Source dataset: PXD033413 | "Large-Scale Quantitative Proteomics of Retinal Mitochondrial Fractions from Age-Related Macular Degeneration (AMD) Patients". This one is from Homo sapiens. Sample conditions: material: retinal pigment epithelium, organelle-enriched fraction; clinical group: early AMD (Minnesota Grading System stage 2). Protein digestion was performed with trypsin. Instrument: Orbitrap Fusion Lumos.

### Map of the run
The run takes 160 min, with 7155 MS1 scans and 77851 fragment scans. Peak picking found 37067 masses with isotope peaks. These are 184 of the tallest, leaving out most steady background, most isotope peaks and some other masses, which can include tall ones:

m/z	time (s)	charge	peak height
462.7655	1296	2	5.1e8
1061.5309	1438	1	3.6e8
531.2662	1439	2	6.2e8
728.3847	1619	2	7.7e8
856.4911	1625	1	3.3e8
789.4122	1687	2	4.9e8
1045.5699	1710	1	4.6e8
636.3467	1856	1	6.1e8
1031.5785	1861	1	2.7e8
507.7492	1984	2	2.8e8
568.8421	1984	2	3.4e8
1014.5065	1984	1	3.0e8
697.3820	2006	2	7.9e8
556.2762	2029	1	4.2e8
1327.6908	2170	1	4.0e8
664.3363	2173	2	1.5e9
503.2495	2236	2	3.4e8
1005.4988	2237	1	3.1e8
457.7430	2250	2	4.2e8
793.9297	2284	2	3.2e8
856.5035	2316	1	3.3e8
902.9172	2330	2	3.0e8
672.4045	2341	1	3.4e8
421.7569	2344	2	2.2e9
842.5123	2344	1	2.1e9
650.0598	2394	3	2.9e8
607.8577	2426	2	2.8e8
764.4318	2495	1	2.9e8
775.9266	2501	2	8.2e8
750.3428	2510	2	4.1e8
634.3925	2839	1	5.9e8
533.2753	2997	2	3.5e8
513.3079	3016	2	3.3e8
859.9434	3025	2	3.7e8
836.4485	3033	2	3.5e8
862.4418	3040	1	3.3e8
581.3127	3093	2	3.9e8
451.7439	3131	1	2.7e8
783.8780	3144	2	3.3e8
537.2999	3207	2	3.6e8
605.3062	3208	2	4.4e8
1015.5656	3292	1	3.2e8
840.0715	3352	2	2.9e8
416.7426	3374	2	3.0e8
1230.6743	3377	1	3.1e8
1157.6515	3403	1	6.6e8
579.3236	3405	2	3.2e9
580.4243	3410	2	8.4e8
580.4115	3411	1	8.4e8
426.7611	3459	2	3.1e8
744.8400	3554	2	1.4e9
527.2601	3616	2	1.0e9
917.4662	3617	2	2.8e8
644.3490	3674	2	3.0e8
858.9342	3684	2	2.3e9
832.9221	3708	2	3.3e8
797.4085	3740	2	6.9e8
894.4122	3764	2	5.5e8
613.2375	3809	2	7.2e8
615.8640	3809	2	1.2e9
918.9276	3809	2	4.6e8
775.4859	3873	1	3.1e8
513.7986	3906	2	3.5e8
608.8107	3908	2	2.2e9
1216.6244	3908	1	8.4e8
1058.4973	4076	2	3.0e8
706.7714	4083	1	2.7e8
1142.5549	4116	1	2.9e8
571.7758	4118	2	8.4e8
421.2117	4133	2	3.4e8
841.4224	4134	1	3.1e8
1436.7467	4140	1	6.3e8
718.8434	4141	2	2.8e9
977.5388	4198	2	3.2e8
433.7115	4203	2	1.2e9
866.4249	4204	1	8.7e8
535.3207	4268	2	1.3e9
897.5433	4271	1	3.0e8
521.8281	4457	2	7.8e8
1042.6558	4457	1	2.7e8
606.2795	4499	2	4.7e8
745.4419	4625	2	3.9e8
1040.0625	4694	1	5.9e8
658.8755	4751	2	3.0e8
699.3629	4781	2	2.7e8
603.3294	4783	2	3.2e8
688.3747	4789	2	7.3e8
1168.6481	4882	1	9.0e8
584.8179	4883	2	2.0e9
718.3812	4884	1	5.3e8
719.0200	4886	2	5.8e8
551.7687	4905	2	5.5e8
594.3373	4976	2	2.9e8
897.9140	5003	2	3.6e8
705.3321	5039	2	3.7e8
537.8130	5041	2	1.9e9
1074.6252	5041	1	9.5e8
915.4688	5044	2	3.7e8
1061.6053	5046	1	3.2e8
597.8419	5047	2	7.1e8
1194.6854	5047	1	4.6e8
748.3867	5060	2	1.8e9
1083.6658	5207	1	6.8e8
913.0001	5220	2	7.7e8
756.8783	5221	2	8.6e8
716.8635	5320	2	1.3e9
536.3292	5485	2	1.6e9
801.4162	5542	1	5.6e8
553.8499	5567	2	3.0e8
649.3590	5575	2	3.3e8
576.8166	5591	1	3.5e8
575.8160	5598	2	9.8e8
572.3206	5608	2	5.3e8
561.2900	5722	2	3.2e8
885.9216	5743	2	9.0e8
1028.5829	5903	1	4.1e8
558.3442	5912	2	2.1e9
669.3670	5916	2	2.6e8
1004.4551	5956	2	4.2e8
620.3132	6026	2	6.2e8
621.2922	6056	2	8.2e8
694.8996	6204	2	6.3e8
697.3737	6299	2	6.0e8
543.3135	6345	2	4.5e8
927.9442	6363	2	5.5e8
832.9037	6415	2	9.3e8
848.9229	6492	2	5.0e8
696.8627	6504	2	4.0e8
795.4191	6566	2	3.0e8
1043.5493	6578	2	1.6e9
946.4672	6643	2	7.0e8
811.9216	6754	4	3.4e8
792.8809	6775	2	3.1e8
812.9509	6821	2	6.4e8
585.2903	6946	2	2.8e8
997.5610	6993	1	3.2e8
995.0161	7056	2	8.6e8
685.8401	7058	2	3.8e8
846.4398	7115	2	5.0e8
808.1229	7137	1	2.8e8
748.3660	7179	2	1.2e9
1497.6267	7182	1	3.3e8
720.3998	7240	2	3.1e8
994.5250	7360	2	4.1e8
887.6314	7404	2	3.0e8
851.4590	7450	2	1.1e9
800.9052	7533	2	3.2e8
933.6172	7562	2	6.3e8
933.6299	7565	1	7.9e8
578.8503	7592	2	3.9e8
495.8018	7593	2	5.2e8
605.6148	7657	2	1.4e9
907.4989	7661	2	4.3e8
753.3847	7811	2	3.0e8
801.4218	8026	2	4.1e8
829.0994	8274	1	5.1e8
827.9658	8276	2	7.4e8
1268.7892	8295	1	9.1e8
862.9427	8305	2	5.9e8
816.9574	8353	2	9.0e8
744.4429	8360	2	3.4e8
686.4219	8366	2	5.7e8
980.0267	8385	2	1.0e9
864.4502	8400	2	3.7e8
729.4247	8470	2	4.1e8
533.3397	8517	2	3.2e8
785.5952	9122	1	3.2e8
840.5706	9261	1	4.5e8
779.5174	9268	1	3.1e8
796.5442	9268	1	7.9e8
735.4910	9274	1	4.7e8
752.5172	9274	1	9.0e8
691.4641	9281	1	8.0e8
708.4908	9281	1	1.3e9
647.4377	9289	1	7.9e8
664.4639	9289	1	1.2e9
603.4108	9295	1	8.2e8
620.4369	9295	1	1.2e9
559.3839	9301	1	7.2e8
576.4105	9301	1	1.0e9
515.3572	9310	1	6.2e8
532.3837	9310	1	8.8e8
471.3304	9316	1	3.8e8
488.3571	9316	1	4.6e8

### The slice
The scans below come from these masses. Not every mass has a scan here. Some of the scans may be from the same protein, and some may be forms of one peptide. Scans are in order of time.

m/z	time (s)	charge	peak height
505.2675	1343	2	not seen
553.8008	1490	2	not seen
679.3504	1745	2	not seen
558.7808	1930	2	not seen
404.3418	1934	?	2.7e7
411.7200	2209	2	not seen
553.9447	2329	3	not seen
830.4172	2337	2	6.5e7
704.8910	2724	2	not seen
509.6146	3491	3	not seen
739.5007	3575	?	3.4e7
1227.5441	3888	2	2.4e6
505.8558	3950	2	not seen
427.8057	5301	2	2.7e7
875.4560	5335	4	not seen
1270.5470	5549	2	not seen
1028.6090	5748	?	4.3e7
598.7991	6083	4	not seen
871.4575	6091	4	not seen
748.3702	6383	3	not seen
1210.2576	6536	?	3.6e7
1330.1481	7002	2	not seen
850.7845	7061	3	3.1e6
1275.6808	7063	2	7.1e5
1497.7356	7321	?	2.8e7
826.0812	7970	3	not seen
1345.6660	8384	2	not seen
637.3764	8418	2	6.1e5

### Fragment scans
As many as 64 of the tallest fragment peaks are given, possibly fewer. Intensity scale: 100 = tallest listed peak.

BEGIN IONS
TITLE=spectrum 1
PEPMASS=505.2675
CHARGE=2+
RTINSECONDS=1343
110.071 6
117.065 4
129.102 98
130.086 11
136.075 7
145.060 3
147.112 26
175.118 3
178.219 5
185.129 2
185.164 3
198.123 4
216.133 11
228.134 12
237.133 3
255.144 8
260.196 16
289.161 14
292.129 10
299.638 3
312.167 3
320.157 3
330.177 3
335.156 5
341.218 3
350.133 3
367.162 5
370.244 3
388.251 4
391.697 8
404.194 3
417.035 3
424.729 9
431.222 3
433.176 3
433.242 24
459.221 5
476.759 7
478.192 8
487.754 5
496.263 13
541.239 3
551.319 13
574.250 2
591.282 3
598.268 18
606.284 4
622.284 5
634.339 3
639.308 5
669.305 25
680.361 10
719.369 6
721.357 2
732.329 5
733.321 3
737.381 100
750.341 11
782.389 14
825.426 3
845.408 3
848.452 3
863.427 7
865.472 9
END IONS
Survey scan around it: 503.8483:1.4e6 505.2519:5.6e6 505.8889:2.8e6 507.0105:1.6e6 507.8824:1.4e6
Putative IDs:
- GSKGEYQIK: 99%
From: Inward rectifier potassium channel 13 (KCNJ13, O60928)
Peaks accounted for: {"y1": 147.112, "y2": 260.196, "y3": 388.251, "y4": 551.319, "y5": 680.361, "y6": 737.381, "y7": 865.472, "y7++": 433.242, "y8++": 476.759, "b2": 145.060, "b4": 330.177, "b5": 459.221, "b6": 622.284, "b7": 750.341, "b8": 863.427, "y1-H2O": 129.102, "y1-NH3": 130.086, "y3-H2O": 370.244, "y6-H2O": 719.369, "y7-NH3": 848.452, "y7-NH3++": 424.729, "b3-H2O": 255.144, "b4-H2O": 312.167, "b7-H2O": 732.329, "b7-NH3": 733.321, "b7-NH3++": 367.162, "b8-H2O": 845.408, "a2": 117.065, "a5": 431.222, "p-H2O++": 496.263, "int SK-H2O": 198.123, "int SK": 216.133, "int YQ": 292.129, "int GEY": 350.133, "int GEYQ": 478.192, "imm Y": 136.075}
Probably co-isolated: AGVLAGHDNR, charge 2, m/z 505.26; its peaks: y1 175.118, b3 228.134, y2 289.161, b4 341.218, y5 598.268, y6 669.305, y7 782.389

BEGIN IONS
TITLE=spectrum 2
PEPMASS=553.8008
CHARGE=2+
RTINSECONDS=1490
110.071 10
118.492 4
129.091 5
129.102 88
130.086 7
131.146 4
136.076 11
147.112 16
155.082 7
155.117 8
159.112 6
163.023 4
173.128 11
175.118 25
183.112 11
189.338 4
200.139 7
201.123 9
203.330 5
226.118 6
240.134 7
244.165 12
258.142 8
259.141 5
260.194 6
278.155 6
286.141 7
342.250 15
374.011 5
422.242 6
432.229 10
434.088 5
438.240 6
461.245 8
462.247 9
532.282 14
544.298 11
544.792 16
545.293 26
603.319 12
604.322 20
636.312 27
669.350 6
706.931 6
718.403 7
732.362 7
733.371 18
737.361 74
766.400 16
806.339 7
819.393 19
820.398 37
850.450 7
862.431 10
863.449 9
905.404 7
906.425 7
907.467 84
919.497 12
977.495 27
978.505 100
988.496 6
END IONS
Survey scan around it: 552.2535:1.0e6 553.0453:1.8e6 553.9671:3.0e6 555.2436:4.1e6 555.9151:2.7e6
Putative IDs:
- KAGITSAMATR: 99%
From: Protein unc-13 homolog B (UNC13B, O14795)
Peaks accounted for: {"y1": 175.118, "y6": 636.312, "y7": 737.361, "y8": 850.450, "y9": 907.467, "y10": 978.505, "b2": 200.139, "y2-NH3": 259.141, "b2-NH3": 183.112, "b3-NH3": 240.134, "p-H2O++": 544.792, "p-NH3++": 545.293}

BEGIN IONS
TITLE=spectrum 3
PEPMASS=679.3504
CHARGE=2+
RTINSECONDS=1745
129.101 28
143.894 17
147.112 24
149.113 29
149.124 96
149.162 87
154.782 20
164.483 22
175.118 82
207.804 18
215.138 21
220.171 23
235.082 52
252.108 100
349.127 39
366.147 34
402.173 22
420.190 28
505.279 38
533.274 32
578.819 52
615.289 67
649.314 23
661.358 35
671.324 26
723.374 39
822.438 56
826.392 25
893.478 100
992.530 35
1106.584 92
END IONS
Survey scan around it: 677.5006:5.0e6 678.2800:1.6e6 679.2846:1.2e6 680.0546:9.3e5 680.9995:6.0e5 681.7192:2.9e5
Putative IDs:
- NHNVAVYSIQGR: 99%
From: Protein phosphatase 1L (PPM1L, Q5SGD2)
Peaks accounted for: {"y1": 175.118, "y6": 723.374, "y7": 822.438, "y8": 893.478, "y9": 992.530, "y10": 1106.584, "b2": 252.108, "b3": 366.147, "b2-NH3": 235.082, "b3-NH3": 349.127}

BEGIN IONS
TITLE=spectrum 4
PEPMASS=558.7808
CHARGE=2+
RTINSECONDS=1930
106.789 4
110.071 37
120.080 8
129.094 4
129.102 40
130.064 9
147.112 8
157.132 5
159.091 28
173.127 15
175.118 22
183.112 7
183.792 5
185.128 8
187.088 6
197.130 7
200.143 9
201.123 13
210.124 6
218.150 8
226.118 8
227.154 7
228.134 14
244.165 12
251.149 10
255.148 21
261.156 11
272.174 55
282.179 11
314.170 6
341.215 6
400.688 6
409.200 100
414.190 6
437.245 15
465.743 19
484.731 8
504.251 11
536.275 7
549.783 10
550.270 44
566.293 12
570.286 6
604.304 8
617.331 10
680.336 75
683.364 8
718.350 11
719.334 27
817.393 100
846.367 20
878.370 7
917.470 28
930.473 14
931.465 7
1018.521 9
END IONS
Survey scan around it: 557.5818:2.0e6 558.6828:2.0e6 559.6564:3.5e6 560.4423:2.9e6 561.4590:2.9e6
Putative IDs:
- WLHNEYVR: 99%
From: Protein unc-13 homolog B (UNC13B, O14795)
Peaks accounted for: {"y1": 175.118, "y3": 437.245, "y4": 566.293, "y5": 680.336, "y6": 817.393, "y6++": 409.200, "y7": 930.473, "y7++": 465.743, "y6-NH3++": 400.688, "a2": 272.174, "p-H2O++": 549.783, "p-NH3++": 550.270, "int LH": 251.149, "imm H": 110.071, "imm W": 159.091}

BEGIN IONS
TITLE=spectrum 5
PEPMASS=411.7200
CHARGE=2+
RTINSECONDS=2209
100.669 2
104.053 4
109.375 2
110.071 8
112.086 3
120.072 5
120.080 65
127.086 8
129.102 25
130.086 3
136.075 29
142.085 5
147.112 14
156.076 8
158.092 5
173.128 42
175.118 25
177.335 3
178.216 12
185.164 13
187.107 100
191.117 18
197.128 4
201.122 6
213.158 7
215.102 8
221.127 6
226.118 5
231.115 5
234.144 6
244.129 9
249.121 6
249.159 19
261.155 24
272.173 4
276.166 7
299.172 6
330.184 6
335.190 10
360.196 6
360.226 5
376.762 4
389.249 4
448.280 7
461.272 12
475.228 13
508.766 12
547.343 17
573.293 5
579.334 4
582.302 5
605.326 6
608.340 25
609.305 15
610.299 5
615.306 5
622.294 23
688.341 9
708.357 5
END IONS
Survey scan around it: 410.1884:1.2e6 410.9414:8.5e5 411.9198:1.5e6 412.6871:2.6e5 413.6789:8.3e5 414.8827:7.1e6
Putative IDs:
- DVFTVNK: 98%
From: Protein unc-13 homolog B (UNC13B, O14795)
Peaks accounted for: {"y1": 147.112, "y2": 261.155, "y3": 360.226, "y4": 461.272, "y5": 608.340, "b2": 215.102, "y1-H2O": 129.102, "y1-NH3": 130.086, "y2-NH3": 244.129, "a2": 187.107, "imm F": 120.080}

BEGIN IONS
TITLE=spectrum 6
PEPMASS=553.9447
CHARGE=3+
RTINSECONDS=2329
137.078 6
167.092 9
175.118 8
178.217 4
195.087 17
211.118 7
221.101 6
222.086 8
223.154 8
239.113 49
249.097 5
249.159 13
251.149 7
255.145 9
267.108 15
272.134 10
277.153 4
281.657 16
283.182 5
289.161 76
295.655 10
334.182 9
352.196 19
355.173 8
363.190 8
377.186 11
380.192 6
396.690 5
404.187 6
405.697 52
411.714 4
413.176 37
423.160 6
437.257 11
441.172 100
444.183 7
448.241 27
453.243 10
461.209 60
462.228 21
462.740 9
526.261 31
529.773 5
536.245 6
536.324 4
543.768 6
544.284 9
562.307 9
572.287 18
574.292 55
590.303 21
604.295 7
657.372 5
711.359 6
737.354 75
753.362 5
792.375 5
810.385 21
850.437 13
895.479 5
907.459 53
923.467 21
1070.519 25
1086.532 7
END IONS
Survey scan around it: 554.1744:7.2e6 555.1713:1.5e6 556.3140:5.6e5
Putative IDs:
- THLTHYGIYLGDNR: 99%
From: Lecithin retinol acyltransferase (LRAT, O95237)
Peaks accounted for: {"y1": 175.118, "y2": 289.161, "y3": 404.187, "y4": 461.209, "y5": 574.292, "y6": 737.354, "y7": 850.437, "y8": 907.459, "y9": 1070.519, "y10++": 604.295, "y12++": 711.359, "b2": 239.113, "b3": 352.196, "b4": 453.243, "b5": 590.303, "b5++": 295.655, "b6": 753.362, "b6++": 377.186, "b7": 810.385, "b7++": 405.697, "b8": 923.467, "b9": 1086.532, "b9++": 543.768, "y2-NH3": 272.134, "y4-NH3": 444.183, "b2-H2O": 221.101, "b3-H2O": 334.182, "b5-H2O": 572.287, "b7-H2O": 792.375, "b7-H2O++": 396.690, "a2": 211.118, "a5": 562.307, "a8": 895.479, "int HL-CO": 223.154, "int IY-CO": 249.159, "int HL": 251.149, "int IY": 277.153}

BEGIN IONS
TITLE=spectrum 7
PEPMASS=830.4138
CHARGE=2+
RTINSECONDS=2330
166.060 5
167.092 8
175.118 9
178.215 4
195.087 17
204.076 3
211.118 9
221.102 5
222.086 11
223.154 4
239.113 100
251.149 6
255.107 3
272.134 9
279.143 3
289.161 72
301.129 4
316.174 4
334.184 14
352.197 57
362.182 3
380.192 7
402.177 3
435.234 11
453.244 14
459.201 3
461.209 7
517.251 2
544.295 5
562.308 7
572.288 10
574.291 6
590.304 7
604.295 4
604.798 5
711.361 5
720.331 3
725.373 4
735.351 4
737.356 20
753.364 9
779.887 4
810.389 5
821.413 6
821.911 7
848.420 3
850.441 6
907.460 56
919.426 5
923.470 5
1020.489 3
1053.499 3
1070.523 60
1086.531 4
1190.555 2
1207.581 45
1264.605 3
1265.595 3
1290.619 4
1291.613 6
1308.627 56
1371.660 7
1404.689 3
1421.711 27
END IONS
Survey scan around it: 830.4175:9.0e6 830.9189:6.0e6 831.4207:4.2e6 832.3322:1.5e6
Same neutral mass as scan 6, at another charge and at about the same time. Shared peaks include that scan's y4, y5, y6, y7, y8, y9, y10++ and y12++.
Putative IDs:
- THLTHYGIYLGDNR: 99%
From: Lecithin retinol acyltransferase (LRAT, O95237)
Peaks accounted for: {"y1": 175.118, "y2": 289.161, "y4": 461.209, "y5": 574.291, "y6": 737.356, "y7": 850.441, "y8": 907.460, "y9": 1070.523, "y10": 1207.581, "y10++": 604.295, "y11": 1308.627, "y12": 1421.711, "y12++": 711.361, "y13++": 779.887, "b2": 239.113, "b3": 352.197, "b4": 453.244, "b5": 590.304, "b6": 753.364, "b7": 810.389, "b8": 923.470, "b9": 1086.531, "b12": 1371.660, "y2-NH3": 272.134, "y6-NH3": 720.331, "y9-NH3": 1053.499, "y10-NH3": 1190.555, "y11-H2O": 1290.619, "y11-NH3": 1291.613, "y12-NH3": 1404.689, "b2-H2O": 221.102, "b3-H2O": 334.184, "b4-H2O": 435.234, "b5-H2O": 572.288, "b6-H2O": 735.351, "a2": 211.118, "a5": 562.308, "a6": 725.373, "p-H2O++": 821.413, "int HL-CO": 223.154, "int HL": 251.149, "int HY": 301.129, "int THY": 402.177, "int THYG": 459.201, "y10++ M+1": 604.798, "p-H2O++ M+1": 821.911}

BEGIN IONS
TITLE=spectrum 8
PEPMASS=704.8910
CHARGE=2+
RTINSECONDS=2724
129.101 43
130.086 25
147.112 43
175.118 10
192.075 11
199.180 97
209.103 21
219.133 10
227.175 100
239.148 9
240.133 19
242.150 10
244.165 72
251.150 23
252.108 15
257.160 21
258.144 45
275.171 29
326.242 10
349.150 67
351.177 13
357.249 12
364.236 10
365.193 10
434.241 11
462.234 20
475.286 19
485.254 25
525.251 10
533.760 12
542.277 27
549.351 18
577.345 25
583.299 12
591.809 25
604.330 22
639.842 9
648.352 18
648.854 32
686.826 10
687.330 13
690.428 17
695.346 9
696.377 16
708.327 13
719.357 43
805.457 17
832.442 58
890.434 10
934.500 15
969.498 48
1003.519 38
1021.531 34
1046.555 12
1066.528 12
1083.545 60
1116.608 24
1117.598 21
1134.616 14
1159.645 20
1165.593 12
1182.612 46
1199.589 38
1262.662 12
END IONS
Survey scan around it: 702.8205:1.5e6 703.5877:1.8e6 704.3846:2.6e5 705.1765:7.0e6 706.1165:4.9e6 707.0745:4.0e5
Putative IDs:
- ILVNHLDESLQK: 99%
From: Lecithin retinol acyltransferase (LRAT, O95237)
Peaks accounted for: {"y1": 147.112, "y2": 275.171, "y4": 475.286, "y5": 604.330, "y6": 719.357, "y7": 832.442, "y8": 969.498, "y8++": 485.254, "y9": 1083.545, "y9++": 542.277, "y10": 1182.612, "y10++": 591.809, "y11++": 648.352, "b2": 227.175, "b3": 326.242, "b5": 577.345, "b6": 690.428, "b7": 805.457, "b8": 934.500, "b9": 1021.531, "b10": 1134.616, "b11": 1262.662, "y1-H2O": 129.101, "y1-NH3": 130.086, "y2-H2O": 257.160, "y2-NH3": 258.144, "y6-H2O++": 351.177, "y9-NH3++": 533.760, "y10-NH3": 1165.593, "y10-NH3++": 583.299, "y11-NH3++": 639.842, "b9-H2O": 1003.519, "b10-H2O": 1116.608, "b10-NH3": 1117.598, "a2": 199.180, "a5": 549.351, "p-NH3++": 696.377, "int LQ": 242.150, "int HL": 251.150, "int NH": 252.108, "int NHL": 365.193}

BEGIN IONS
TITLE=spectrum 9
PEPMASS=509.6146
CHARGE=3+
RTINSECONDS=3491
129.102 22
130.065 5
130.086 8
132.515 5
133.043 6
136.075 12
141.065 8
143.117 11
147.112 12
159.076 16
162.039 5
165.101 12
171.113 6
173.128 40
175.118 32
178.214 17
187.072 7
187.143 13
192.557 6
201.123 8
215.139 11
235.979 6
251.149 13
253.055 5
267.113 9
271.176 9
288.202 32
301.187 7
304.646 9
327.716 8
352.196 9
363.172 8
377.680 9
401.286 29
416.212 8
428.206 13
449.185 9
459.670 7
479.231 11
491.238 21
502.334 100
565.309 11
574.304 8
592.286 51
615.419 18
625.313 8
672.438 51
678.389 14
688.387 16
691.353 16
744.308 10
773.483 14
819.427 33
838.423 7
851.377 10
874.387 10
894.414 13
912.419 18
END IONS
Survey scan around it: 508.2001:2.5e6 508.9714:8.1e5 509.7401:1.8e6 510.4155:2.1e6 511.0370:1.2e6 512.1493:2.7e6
Putative IDs:
- KIHMDETGLTILR: 99%
From: Protein unc-13 homolog B (UNC13B, O14795)
Peaks accounted for: {"y1": 175.118, "y2": 288.202, "y3": 401.286, "y4": 502.334, "y5": 615.419, "y6": 672.438, "y7": 773.483, "b5": 625.313, "b6++": 377.680, "b7++": 428.206, "b8": 912.419, "y2-NH3": 271.176, "y6-H2O++": 327.716, "y12-NH3++": 691.353, "b5-NH3++": 304.646, "b8-H2O": 894.414, "int TG-H2O": 141.065, "int GL-CO": 143.117, "int TG": 159.076, "int GL": 171.113, "int LT-CO": 187.143, "int LT": 215.139, "int IH": 251.149}
Probably co-isolated: LSHLNLC(+57.02)VTNAMR, charge 3, m/z 510.26; its peaks: b2 201.123, y4 491.238, b5 565.309, y5 592.286, b6 678.389, b7 838.423

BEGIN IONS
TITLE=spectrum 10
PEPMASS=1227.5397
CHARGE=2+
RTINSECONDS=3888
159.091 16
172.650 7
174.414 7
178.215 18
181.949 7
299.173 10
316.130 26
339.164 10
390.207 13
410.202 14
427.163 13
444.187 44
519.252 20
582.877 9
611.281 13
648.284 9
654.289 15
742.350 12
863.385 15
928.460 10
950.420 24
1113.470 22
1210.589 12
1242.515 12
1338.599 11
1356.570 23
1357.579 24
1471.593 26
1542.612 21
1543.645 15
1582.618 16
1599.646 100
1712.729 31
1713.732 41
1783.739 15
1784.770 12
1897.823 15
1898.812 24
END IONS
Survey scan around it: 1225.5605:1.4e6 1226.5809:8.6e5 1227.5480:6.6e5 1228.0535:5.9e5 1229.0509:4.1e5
Putative IDs:
- WEQINALGADNEYSSQEESQR: 99%
From: Protein unc-13 homolog B (UNC13B, O14795)
Peaks accounted for: {"y3": 390.207, "y4": 519.252, "y5": 648.284, "y7": 863.385, "y8": 950.420, "y9": 1113.470, "y10": 1242.515, "y11": 1356.570, "y12": 1471.593, "y13": 1542.612, "y14": 1599.646, "y15": 1712.729, "y16": 1783.739, "y17": 1897.823, "b2": 316.130, "b3": 444.187, "b6": 742.350, "y14-NH3": 1582.618, "b3-NH3": 427.163, "b5-NH3": 654.289, "int INA": 299.173, "imm W": 159.091, "y11 M+1": 1357.579, "y15 M+1": 1713.732, "y17 M+1": 1898.812}

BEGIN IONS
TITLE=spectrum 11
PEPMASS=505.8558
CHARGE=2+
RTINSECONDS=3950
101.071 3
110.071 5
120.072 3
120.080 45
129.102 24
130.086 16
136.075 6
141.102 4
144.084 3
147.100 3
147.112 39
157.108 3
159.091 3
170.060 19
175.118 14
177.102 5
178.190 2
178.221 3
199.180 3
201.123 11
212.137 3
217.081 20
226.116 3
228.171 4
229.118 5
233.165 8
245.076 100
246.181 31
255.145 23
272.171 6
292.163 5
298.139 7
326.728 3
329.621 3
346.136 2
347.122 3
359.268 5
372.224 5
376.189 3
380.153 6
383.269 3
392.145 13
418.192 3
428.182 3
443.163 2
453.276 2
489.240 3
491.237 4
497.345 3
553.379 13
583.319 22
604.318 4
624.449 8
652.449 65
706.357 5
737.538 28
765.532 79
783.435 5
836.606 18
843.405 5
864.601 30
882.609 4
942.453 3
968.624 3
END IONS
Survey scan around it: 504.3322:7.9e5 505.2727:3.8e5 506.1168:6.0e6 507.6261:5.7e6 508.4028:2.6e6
Putative IDs:
- RLILGVIVK: 99%
From: Lecithin retinol acyltransferase (LRAT, O95237)
Peaks accounted for: {"y1": 147.112, "y2": 246.181, "y3": 359.268, "b5": 553.379, "b6": 652.449, "b6++": 326.728, "b7": 765.532, "b8": 864.601, "y1-H2O": 129.102, "y1-NH3": 130.086, "y2-H2O": 228.171, "a6": 624.449, "a7": 737.538, "a8": 836.606, "p-NH3++": 497.345}

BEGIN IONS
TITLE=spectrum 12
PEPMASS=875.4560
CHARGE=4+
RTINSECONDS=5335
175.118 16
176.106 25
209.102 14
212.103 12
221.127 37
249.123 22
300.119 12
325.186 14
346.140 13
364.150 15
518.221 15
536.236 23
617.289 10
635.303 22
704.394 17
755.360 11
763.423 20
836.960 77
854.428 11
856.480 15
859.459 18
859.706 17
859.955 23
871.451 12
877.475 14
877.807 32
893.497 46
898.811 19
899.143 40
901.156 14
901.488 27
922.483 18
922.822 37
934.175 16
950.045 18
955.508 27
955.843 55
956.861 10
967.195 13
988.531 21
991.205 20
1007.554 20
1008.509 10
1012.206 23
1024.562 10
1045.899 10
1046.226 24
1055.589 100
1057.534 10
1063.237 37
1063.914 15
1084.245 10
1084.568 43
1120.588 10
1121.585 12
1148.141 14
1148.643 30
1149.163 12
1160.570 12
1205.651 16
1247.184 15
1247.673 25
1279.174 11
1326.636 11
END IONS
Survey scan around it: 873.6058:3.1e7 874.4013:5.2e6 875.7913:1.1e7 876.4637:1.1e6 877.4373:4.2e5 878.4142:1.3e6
Putative IDs:
- FTDTAVVAHM(+15.99)DGKPNLIFQVANTRPSPLTSVR: 99%
From: Inward rectifier potassium channel 13 (KCNJ13, O60928)
Peaks accounted for: {"y1": 175.118, "y8": 856.480, "y14++": 763.423, "y15++": 836.960, "y16++": 893.497, "y17++": 950.045, "y19++": 1055.589, "y21++": 1148.141, "y22++": 1205.651, "y23++": 1279.174, "y24+++": 898.811, "y25+++": 922.483, "y26+++": 955.508, "y27+++": 988.531, "y28+++": 1012.206, "y29+++": 1045.899, "y30+++": 1084.245, "b2": 249.123, "b3": 364.150, "b5": 536.236, "b6": 635.303, "y23-CH4SO++": 1247.184, "b3-H2O": 346.140, "b5-H2O": 518.221, "b6-H2O": 617.289, "a2": 221.127, "p-CH4SO++++": 859.459, "int AH": 209.102, "int PN": 212.103, "int PNL": 325.186, "p-CH4SO++++ M+1": 859.706, "p-CH4SO++++ M+2": 859.955, "y24+++ M+1": 899.143, "y25+++ M+1": 922.822, "y26+++ M+1": 955.843, "y29+++ M+1": 1046.226, "y21++ M+1": 1148.643}

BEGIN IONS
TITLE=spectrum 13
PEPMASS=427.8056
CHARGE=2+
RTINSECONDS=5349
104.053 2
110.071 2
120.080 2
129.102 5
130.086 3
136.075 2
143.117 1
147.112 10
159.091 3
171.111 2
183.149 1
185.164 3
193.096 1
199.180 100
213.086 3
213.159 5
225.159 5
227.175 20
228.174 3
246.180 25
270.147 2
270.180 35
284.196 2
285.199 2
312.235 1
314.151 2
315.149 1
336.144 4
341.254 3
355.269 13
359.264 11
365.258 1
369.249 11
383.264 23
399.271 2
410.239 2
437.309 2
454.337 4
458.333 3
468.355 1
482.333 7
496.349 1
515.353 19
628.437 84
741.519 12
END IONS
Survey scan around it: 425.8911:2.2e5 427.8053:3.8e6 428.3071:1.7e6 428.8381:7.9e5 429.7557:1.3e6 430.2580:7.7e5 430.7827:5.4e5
Compared with scan 11, the neutral mass is about 156.10 Da lighter. Recurring here: that scan's y1, y2 and y3. Moved by the same mass: scan 11's b6 to 496.349 (b5 here).
Putative IDs:
- LILGVIVK: 99%
From: Lecithin retinol acyltransferase (LRAT, O95237)
Peaks accounted for: {"y1": 147.112, "y2": 246.180, "y3": 359.264, "y4": 458.333, "y5": 515.353, "y6": 628.437, "y7": 741.519, "b2": 227.175, "b5": 496.349, "y1-H2O": 129.102, "y1-NH3": 130.086, "y3-H2O": 341.254, "a2": 199.180, "a5": 468.355, "int LG-CO": 143.117, "int LG": 171.111, "int VI-CO": 185.164, "int VI": 213.159, "int LGV": 270.180, "int ILG": 284.196, "int GVIV": 369.249, "int ILGV": 383.264}

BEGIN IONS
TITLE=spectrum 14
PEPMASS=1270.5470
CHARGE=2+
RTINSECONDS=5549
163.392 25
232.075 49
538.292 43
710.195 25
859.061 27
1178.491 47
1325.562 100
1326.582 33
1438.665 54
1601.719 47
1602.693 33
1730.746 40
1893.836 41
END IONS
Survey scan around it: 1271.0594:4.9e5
Putative IDs:
- AC(+57.02)LNSTYEYIFNNC(+57.02)HDLYSR: 90%
From: Protein unc-13 homolog B (UNC13B, O14795)
Peaks accounted for: {"y4": 538.292, "y9": 1178.491, "y10": 1325.562, "y11": 1438.665, "y12": 1601.719, "y13": 1730.746, "y14": 1893.836, "b2": 232.075}

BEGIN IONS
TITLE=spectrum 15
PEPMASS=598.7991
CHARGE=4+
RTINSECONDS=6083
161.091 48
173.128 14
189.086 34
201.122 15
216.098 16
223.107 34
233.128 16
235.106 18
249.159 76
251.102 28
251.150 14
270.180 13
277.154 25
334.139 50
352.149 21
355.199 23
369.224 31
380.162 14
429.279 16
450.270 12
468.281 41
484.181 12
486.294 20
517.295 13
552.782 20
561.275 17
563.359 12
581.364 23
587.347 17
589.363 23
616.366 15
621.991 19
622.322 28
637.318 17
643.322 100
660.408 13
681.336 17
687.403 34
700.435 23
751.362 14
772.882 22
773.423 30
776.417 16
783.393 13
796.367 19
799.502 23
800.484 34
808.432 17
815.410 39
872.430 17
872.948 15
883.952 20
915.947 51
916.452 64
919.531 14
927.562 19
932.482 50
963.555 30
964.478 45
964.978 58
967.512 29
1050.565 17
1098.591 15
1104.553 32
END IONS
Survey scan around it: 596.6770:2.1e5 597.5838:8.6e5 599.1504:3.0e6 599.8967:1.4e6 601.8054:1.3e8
Putative IDs:
- TSYLPSEIM(+15.99)LHHC(+57.02)FASLLTR: 99%
From: Inward rectifier potassium channel 13 (KCNJ13, O60928)
Peaks accounted for: {"y5": 589.363, "y6": 660.408, "y8": 967.512, "y9": 1104.553, "y9++": 552.782, "y12++": 751.362, "y14++": 872.430, "y15++": 915.947, "y16++": 964.478, "y16+++": 643.322, "b2": 189.086, "b3": 352.149, "y15-CH4SO++": 883.952, "b3-H2O": 334.139, "a2": 161.091, "y15++ M+1": 916.452, "y16++ M+1": 964.978}
Probably co-isolated: FSYLAVIEGAK, charge 2, m/z 599.33; its peaks: b2 235.106, y5 517.295, y6 616.366, y7 687.403, y8 800.484

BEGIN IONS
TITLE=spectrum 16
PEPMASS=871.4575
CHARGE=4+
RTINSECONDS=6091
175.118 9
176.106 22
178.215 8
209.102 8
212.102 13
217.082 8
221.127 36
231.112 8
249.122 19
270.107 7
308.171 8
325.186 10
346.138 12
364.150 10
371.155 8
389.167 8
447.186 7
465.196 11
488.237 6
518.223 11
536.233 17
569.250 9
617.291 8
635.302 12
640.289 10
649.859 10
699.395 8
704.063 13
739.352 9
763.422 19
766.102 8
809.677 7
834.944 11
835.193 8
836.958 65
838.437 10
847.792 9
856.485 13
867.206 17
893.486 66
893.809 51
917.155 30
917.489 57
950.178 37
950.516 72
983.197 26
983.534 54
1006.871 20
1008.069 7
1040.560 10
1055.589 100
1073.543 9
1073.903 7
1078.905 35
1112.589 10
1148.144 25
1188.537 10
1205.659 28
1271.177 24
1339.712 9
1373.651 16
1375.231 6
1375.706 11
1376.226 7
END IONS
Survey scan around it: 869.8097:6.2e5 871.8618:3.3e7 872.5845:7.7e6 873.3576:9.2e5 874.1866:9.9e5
Against scan 12, the neutral mass is about 15.99 Da lighter. Recurring here: that scan's b6, y1, y8, y14++, y15++, y19++, y21++ and y22++. Shifted by that mass, divided by the ion's charge: scan 12's y23++ to 1271.177, y25+++ to 917.155, y26+++ to 950.178, y27+++ to 983.197, y28+++ to 1006.871.
Putative IDs:
- FTDTAVVAHMDGKPNLIFQVANTRPSPLTSVR: 99%
From: Inward rectifier potassium channel 13 (KCNJ13, O60928)
Peaks accounted for: {"y1": 175.118, "y8": 856.485, "y12++": 649.859, "y13++": 699.395, "y14++": 763.422, "y15++": 836.958, "y19++": 1055.589, "y19+++": 704.063, "y21++": 1148.144, "y22++": 1205.659, "y23++": 1271.177, "y23+++": 847.792, "y24++": 1339.712, "y25++": 1375.231, "y25+++": 917.155, "y26+++": 950.178, "y27+++": 983.197, "y28+++": 1006.871, "y29+++": 1040.560, "y30+++": 1078.905, "y31+++": 1112.589, "b2": 249.122, "b3": 364.150, "b4": 465.196, "b5": 536.233, "b6": 635.302, "b11": 1188.537, "b13": 1373.651, "b2-H2O": 231.112, "b3-H2O": 346.138, "b4-H2O": 447.186, "b5-H2O": 518.223, "b6-H2O": 617.291, "a2": 221.127, "p-NH3++++": 867.206, "int AH": 209.102, "int PN": 212.102, "int TD": 217.082, "int VAH": 308.171, "int PNL": 325.186, "int TDTA": 389.167, "y25+++ M+1": 917.489, "y26+++ M+1": 950.516, "y27+++ M+1": 983.534}

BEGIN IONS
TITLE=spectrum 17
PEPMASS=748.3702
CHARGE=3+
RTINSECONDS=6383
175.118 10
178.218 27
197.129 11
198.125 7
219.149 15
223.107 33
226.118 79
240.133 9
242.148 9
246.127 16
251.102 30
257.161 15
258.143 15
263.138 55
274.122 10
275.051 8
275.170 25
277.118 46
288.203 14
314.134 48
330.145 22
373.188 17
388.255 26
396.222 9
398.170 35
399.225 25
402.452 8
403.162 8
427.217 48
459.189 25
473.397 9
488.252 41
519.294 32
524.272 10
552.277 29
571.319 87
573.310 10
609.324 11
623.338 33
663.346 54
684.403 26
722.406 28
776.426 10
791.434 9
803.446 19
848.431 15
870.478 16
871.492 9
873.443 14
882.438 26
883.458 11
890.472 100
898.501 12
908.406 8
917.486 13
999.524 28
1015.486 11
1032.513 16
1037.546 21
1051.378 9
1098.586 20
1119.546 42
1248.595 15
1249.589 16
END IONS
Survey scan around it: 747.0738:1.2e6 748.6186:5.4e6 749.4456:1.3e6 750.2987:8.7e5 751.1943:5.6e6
Putative IDs:
- PTDIPVVC(+57.02)LESDNGNIMIQK: 99%
From: Ragulator complex protein LAMTOR5 (LAMTOR5, O43504)
Peaks accounted for: {"y2": 275.170, "y3": 388.255, "y4": 519.294, "y7": 803.446, "y8": 917.486, "y9": 1032.513, "y10": 1119.546, "y11": 1248.595, "b3": 314.134, "b4": 427.217, "b5": 524.272, "b6": 623.338, "b7": 722.406, "b8": 882.438, "y2-H2O": 257.161, "y2-NH3": 258.143, "y9-NH3": 1015.486, "a4": 399.225, "int VC(+57.02)L": 373.188, "int C(+57.02)LE": 403.162, "y11 M+1": 1249.589}

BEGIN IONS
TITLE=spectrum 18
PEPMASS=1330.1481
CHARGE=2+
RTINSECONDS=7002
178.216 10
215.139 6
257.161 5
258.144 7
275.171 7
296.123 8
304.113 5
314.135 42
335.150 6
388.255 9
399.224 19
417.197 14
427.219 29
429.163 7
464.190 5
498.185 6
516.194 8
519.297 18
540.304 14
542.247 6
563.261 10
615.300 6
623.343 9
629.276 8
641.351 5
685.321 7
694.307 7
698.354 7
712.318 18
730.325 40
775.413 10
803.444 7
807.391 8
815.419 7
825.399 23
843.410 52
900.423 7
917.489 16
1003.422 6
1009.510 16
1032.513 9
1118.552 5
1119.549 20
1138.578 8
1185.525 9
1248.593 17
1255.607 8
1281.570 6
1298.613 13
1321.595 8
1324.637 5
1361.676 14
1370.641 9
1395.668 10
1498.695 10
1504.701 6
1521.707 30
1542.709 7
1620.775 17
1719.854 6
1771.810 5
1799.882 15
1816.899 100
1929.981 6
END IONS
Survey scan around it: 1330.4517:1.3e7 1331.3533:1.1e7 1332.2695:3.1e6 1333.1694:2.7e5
Against scan 17, the neutral mass is about 416.19 Da heavier. Recurring here: scan 17's y2, y3, y4, y7, y8, y9, y10 and y11. Moved by the same mass: scan 17's b3 to 730.325 (b7 here), b4 to 843.410 (b8 here).
Putative IDs:
- LTSDPTDIPVVC(+57.02)LESDNGNIMIQK: 99%
From: Ragulator complex protein LAMTOR5 (LAMTOR5, O43504)
Peaks accounted for: {"y2": 275.171, "y3": 388.255, "y4": 519.297, "y7": 803.444, "y8": 917.489, "y9": 1032.513, "y10": 1119.549, "y11": 1248.593, "y12": 1361.676, "y13": 1521.707, "y14": 1620.775, "y15": 1719.854, "y16": 1816.899, "y17": 1929.981, "b2": 215.139, "b4": 417.197, "b6": 615.300, "b7": 730.325, "b8": 843.410, "y2-H2O": 257.161, "y2-NH3": 258.144, "y16-NH3": 1799.882, "b7-H2O": 712.318, "b8-H2O": 825.399, "a8": 815.419, "int DPT-H2O": 296.123, "int TSD": 304.113, "int DPT": 314.135, "int PTDI": 427.219, "int DPTD": 429.163, "int PTDIPV": 623.343, "int PVVC(+57.02)LE": 698.354}

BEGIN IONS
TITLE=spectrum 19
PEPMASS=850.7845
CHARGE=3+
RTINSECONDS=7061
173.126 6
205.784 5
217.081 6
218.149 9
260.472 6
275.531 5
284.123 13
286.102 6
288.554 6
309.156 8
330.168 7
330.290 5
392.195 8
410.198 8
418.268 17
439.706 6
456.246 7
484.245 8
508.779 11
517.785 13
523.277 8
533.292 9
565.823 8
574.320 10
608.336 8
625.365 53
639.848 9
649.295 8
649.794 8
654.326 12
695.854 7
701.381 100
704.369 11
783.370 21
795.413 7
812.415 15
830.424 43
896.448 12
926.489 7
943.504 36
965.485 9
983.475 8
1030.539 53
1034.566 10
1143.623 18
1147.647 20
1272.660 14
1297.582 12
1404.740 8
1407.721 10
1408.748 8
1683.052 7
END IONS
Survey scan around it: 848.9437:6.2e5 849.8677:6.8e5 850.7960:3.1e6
Putative IDs:
- KPSALQPPNTLMELSLEPADSLAK: 99%
From: Transmembrane protein 72 (TMEM72, A0PK05)
Peaks accounted for: {"y2": 218.149, "y4": 418.268, "y5": 533.292, "y7": 701.381, "y8": 830.424, "y9": 943.504, "y10": 1030.539, "y11": 1143.623, "y12": 1272.660, "b6": 625.365, "b10": 1034.566, "b10++": 517.785, "b11": 1147.647, "b11++": 574.320, "b12++": 639.848, "b13": 1407.721, "b13++": 704.369, "y8-H2O": 812.415, "y9-NH3": 926.489, "b6-NH3": 608.336, "b10-H2O++": 508.779, "b13-NH3++": 695.854, "b15-H2O++": 795.413, "int PAD": 284.123, "int PPN": 309.156, "int ELS": 330.168, "int PPNTLM": 654.326}

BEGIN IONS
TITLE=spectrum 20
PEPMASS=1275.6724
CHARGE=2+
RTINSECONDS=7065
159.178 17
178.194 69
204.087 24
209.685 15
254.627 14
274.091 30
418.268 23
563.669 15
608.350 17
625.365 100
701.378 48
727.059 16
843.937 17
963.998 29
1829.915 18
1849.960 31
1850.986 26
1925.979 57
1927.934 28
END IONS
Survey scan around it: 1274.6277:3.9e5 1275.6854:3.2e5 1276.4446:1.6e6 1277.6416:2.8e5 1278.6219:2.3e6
Same neutral mass as scan 19, in a different charge state and at about the same time. Recurring here: scan 19's b6, y4 and y7.
Putative IDs:
- KPSALQPPNTLMELSLEPADSLAK: 60%
From: Transmembrane protein 72 (TMEM72, A0PK05), if the peptide is right
Peaks accounted for: {"y4": 418.268, "y7": 701.378, "y18": 1925.979, "b6": 625.365, "b17": 1849.960}

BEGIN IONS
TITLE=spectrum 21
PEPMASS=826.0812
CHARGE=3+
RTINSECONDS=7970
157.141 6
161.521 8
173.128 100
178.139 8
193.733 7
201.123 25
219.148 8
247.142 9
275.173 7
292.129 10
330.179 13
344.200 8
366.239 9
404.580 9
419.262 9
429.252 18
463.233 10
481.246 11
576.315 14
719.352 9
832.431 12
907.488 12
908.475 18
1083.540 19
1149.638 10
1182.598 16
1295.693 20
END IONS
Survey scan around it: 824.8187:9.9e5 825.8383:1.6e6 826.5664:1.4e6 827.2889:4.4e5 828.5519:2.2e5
Compared with scan 8, this peptide measures about 1067.45 Da heavier. Recurring here: that scan's y2, y6, y7, y9 and y10.
Putative IDs:
- TVEDFAYGANILVNHLDESLQK: 90%
From: Lecithin retinol acyltransferase (LRAT, O95237)
Peaks accounted for: {"y2": 275.173, "y6": 719.352, "y7": 832.431, "y9": 1083.540, "y10": 1182.598, "y11": 1295.693, "y16++": 907.488, "b2": 201.123, "a2": 173.128, "int AYG": 292.129}

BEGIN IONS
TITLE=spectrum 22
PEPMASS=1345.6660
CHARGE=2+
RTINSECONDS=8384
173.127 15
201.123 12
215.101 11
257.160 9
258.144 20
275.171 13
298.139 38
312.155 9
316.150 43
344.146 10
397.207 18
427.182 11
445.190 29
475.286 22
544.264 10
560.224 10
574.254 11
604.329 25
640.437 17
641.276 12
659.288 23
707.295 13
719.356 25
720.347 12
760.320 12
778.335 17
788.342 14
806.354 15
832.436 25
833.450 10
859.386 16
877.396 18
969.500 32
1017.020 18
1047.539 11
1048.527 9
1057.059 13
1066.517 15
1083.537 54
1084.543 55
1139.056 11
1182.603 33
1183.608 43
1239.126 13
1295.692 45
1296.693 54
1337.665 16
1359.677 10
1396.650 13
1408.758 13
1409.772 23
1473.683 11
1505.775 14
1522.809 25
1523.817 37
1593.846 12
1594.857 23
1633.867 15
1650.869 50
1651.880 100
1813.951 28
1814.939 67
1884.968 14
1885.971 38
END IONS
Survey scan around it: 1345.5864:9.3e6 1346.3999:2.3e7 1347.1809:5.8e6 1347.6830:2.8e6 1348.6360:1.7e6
Relative to scan 21, this peptide measures about 214.10 Da heavier. Recurring here: that scan's y2, y6, y7, y9, y10 and y11.
Putative IDs:
- VDTVEDFAYGANILVNHLDESLQK: 99%
From: Lecithin retinol acyltransferase (LRAT, O95237)
Peaks accounted for: {"y2": 275.171, "y4": 475.286, "y5": 604.329, "y6": 719.356, "y7": 832.436, "y8": 969.500, "y9": 1083.537, "y10": 1182.603, "y11": 1295.692, "y12": 1408.758, "y13": 1522.809, "y14": 1593.846, "y15": 1650.869, "y16": 1813.951, "y17": 1884.968, "b2": 215.101, "b3": 316.150, "b5": 544.264, "b6": 659.288, "b7": 806.354, "b8": 877.396, "y2-H2O": 257.160, "y2-NH3": 258.144, "y9-NH3": 1066.517, "y13-NH3": 1505.775, "y15-NH3": 1633.867, "b3-H2O": 298.139, "b4-H2O": 397.207, "b6-H2O": 641.276, "b7-H2O": 788.342, "b8-H2O": 859.386, "int TV-CO": 173.127, "int TV": 201.123, "int VED": 344.146, "int DTVE": 445.190, "y9 M+1": 1084.543, "y10 M+1": 1183.608, "y11 M+1": 1296.693, "y13 M+1": 1523.817, "y14 M+1": 1594.857}

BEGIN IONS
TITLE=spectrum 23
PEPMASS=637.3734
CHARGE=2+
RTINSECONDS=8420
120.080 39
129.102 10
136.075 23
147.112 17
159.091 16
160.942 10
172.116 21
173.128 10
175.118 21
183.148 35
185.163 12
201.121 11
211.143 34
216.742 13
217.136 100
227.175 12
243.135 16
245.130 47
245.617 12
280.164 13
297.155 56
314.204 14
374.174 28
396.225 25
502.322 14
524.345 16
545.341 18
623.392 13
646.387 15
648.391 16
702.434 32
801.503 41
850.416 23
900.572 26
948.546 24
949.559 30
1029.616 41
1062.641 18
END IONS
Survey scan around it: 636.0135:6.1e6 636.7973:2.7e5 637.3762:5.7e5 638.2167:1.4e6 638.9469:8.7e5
Putative IDs:
- MLEVVSLLLEK: 99%
From: Lecithin retinol acyltransferase (LRAT, O95237)
Peaks accounted for: {"y1": 147.112, "y4": 502.322, "y6": 702.434, "y7": 801.503, "y8": 900.572, "y9": 1029.616, "b2": 245.130, "b3": 374.174, "y1-H2O": 129.102, "a2": 217.136, "int SLL": 314.204}

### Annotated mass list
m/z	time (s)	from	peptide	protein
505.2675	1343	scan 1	GSKGEYQIK	KCNJ13
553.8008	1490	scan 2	KAGITSAMATR	UNC13B
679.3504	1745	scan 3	NHNVAVYSIQGR	PPM1L
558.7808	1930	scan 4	WLHNEYVR	UNC13B
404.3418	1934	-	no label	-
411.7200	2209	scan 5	DVFTVNK	UNC13B
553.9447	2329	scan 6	THLTHYGIYLGDNR	LRAT
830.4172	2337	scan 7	THLTHYGIYLGDNR	LRAT
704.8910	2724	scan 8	ILVNHLDESLQK	LRAT
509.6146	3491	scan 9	KIHMDETGLTILR	UNC13B
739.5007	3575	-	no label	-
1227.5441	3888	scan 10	WEQINALGADNEYSSQEESQR	UNC13B
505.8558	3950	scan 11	RLILGVIVK	LRAT
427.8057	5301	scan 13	LILGVIVK	LRAT
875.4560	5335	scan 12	FTDTAVVAHM(+15.99)DGKPNLIFQVANTRPSPLTSVR	KCNJ13
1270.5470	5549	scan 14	AC(+57.02)LNSTYEYIFNNC(+57.02)HDLYSR	UNC13B
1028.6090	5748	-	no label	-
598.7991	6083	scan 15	TSYLPSEIM(+15.99)LHHC(+57.02)FASLLTR	KCNJ13
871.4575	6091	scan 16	FTDTAVVAHMDGKPNLIFQVANTRPSPLTSVR	KCNJ13
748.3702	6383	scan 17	PTDIPVVC(+57.02)LESDNGNIMIQK	LAMTOR5
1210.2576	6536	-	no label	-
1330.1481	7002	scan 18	LTSDPTDIPVVC(+57.02)LESDNGNIMIQK	LAMTOR5
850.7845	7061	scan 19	KPSALQPPNTLMELSLEPADSLAK	TMEM72
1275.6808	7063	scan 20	KPSALQPPNTLMELSLEPADSLAK (uncertain)	TMEM72, if the peptide is right
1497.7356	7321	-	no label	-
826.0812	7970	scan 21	TVEDFAYGANILVNHLDESLQK	LRAT
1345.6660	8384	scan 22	VDTVEDFAYGANILVNHLDESLQK	LRAT
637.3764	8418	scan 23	MLEVVSLLLEK	LRAT

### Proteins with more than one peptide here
- Scans 1, 12, 15 and 16: 3 peptides of Inward rectifier potassium channel 13 (KCNJ13, O60928). These scans cover residues 172-203 and 286-314 of its 360 residues.
- Scans 2, 4, 5, 9, 10 and 14: 6 peptides of Protein unc-13 homolog B (UNC13B, O14795). These scans cover residues 145-165, 438-448, 571-577, 926-945, 1042-1049 and 1551-1563 of its 1591 residues.
- Scans 6, 7, 8, 11, 13, 21, 22 and 23: 7 peptides of Lecithin retinol acyltransferase (LRAT, O95237). These scans cover residues 5-15, 56-69, 96-104 and 110-133 of its 230 residues.
- Scans 17 and 18: 2 peptides of Ragulator complex protein LAMTOR5 (LAMTOR5, O43504). These scans cover residues 55-78 of its 91 residues.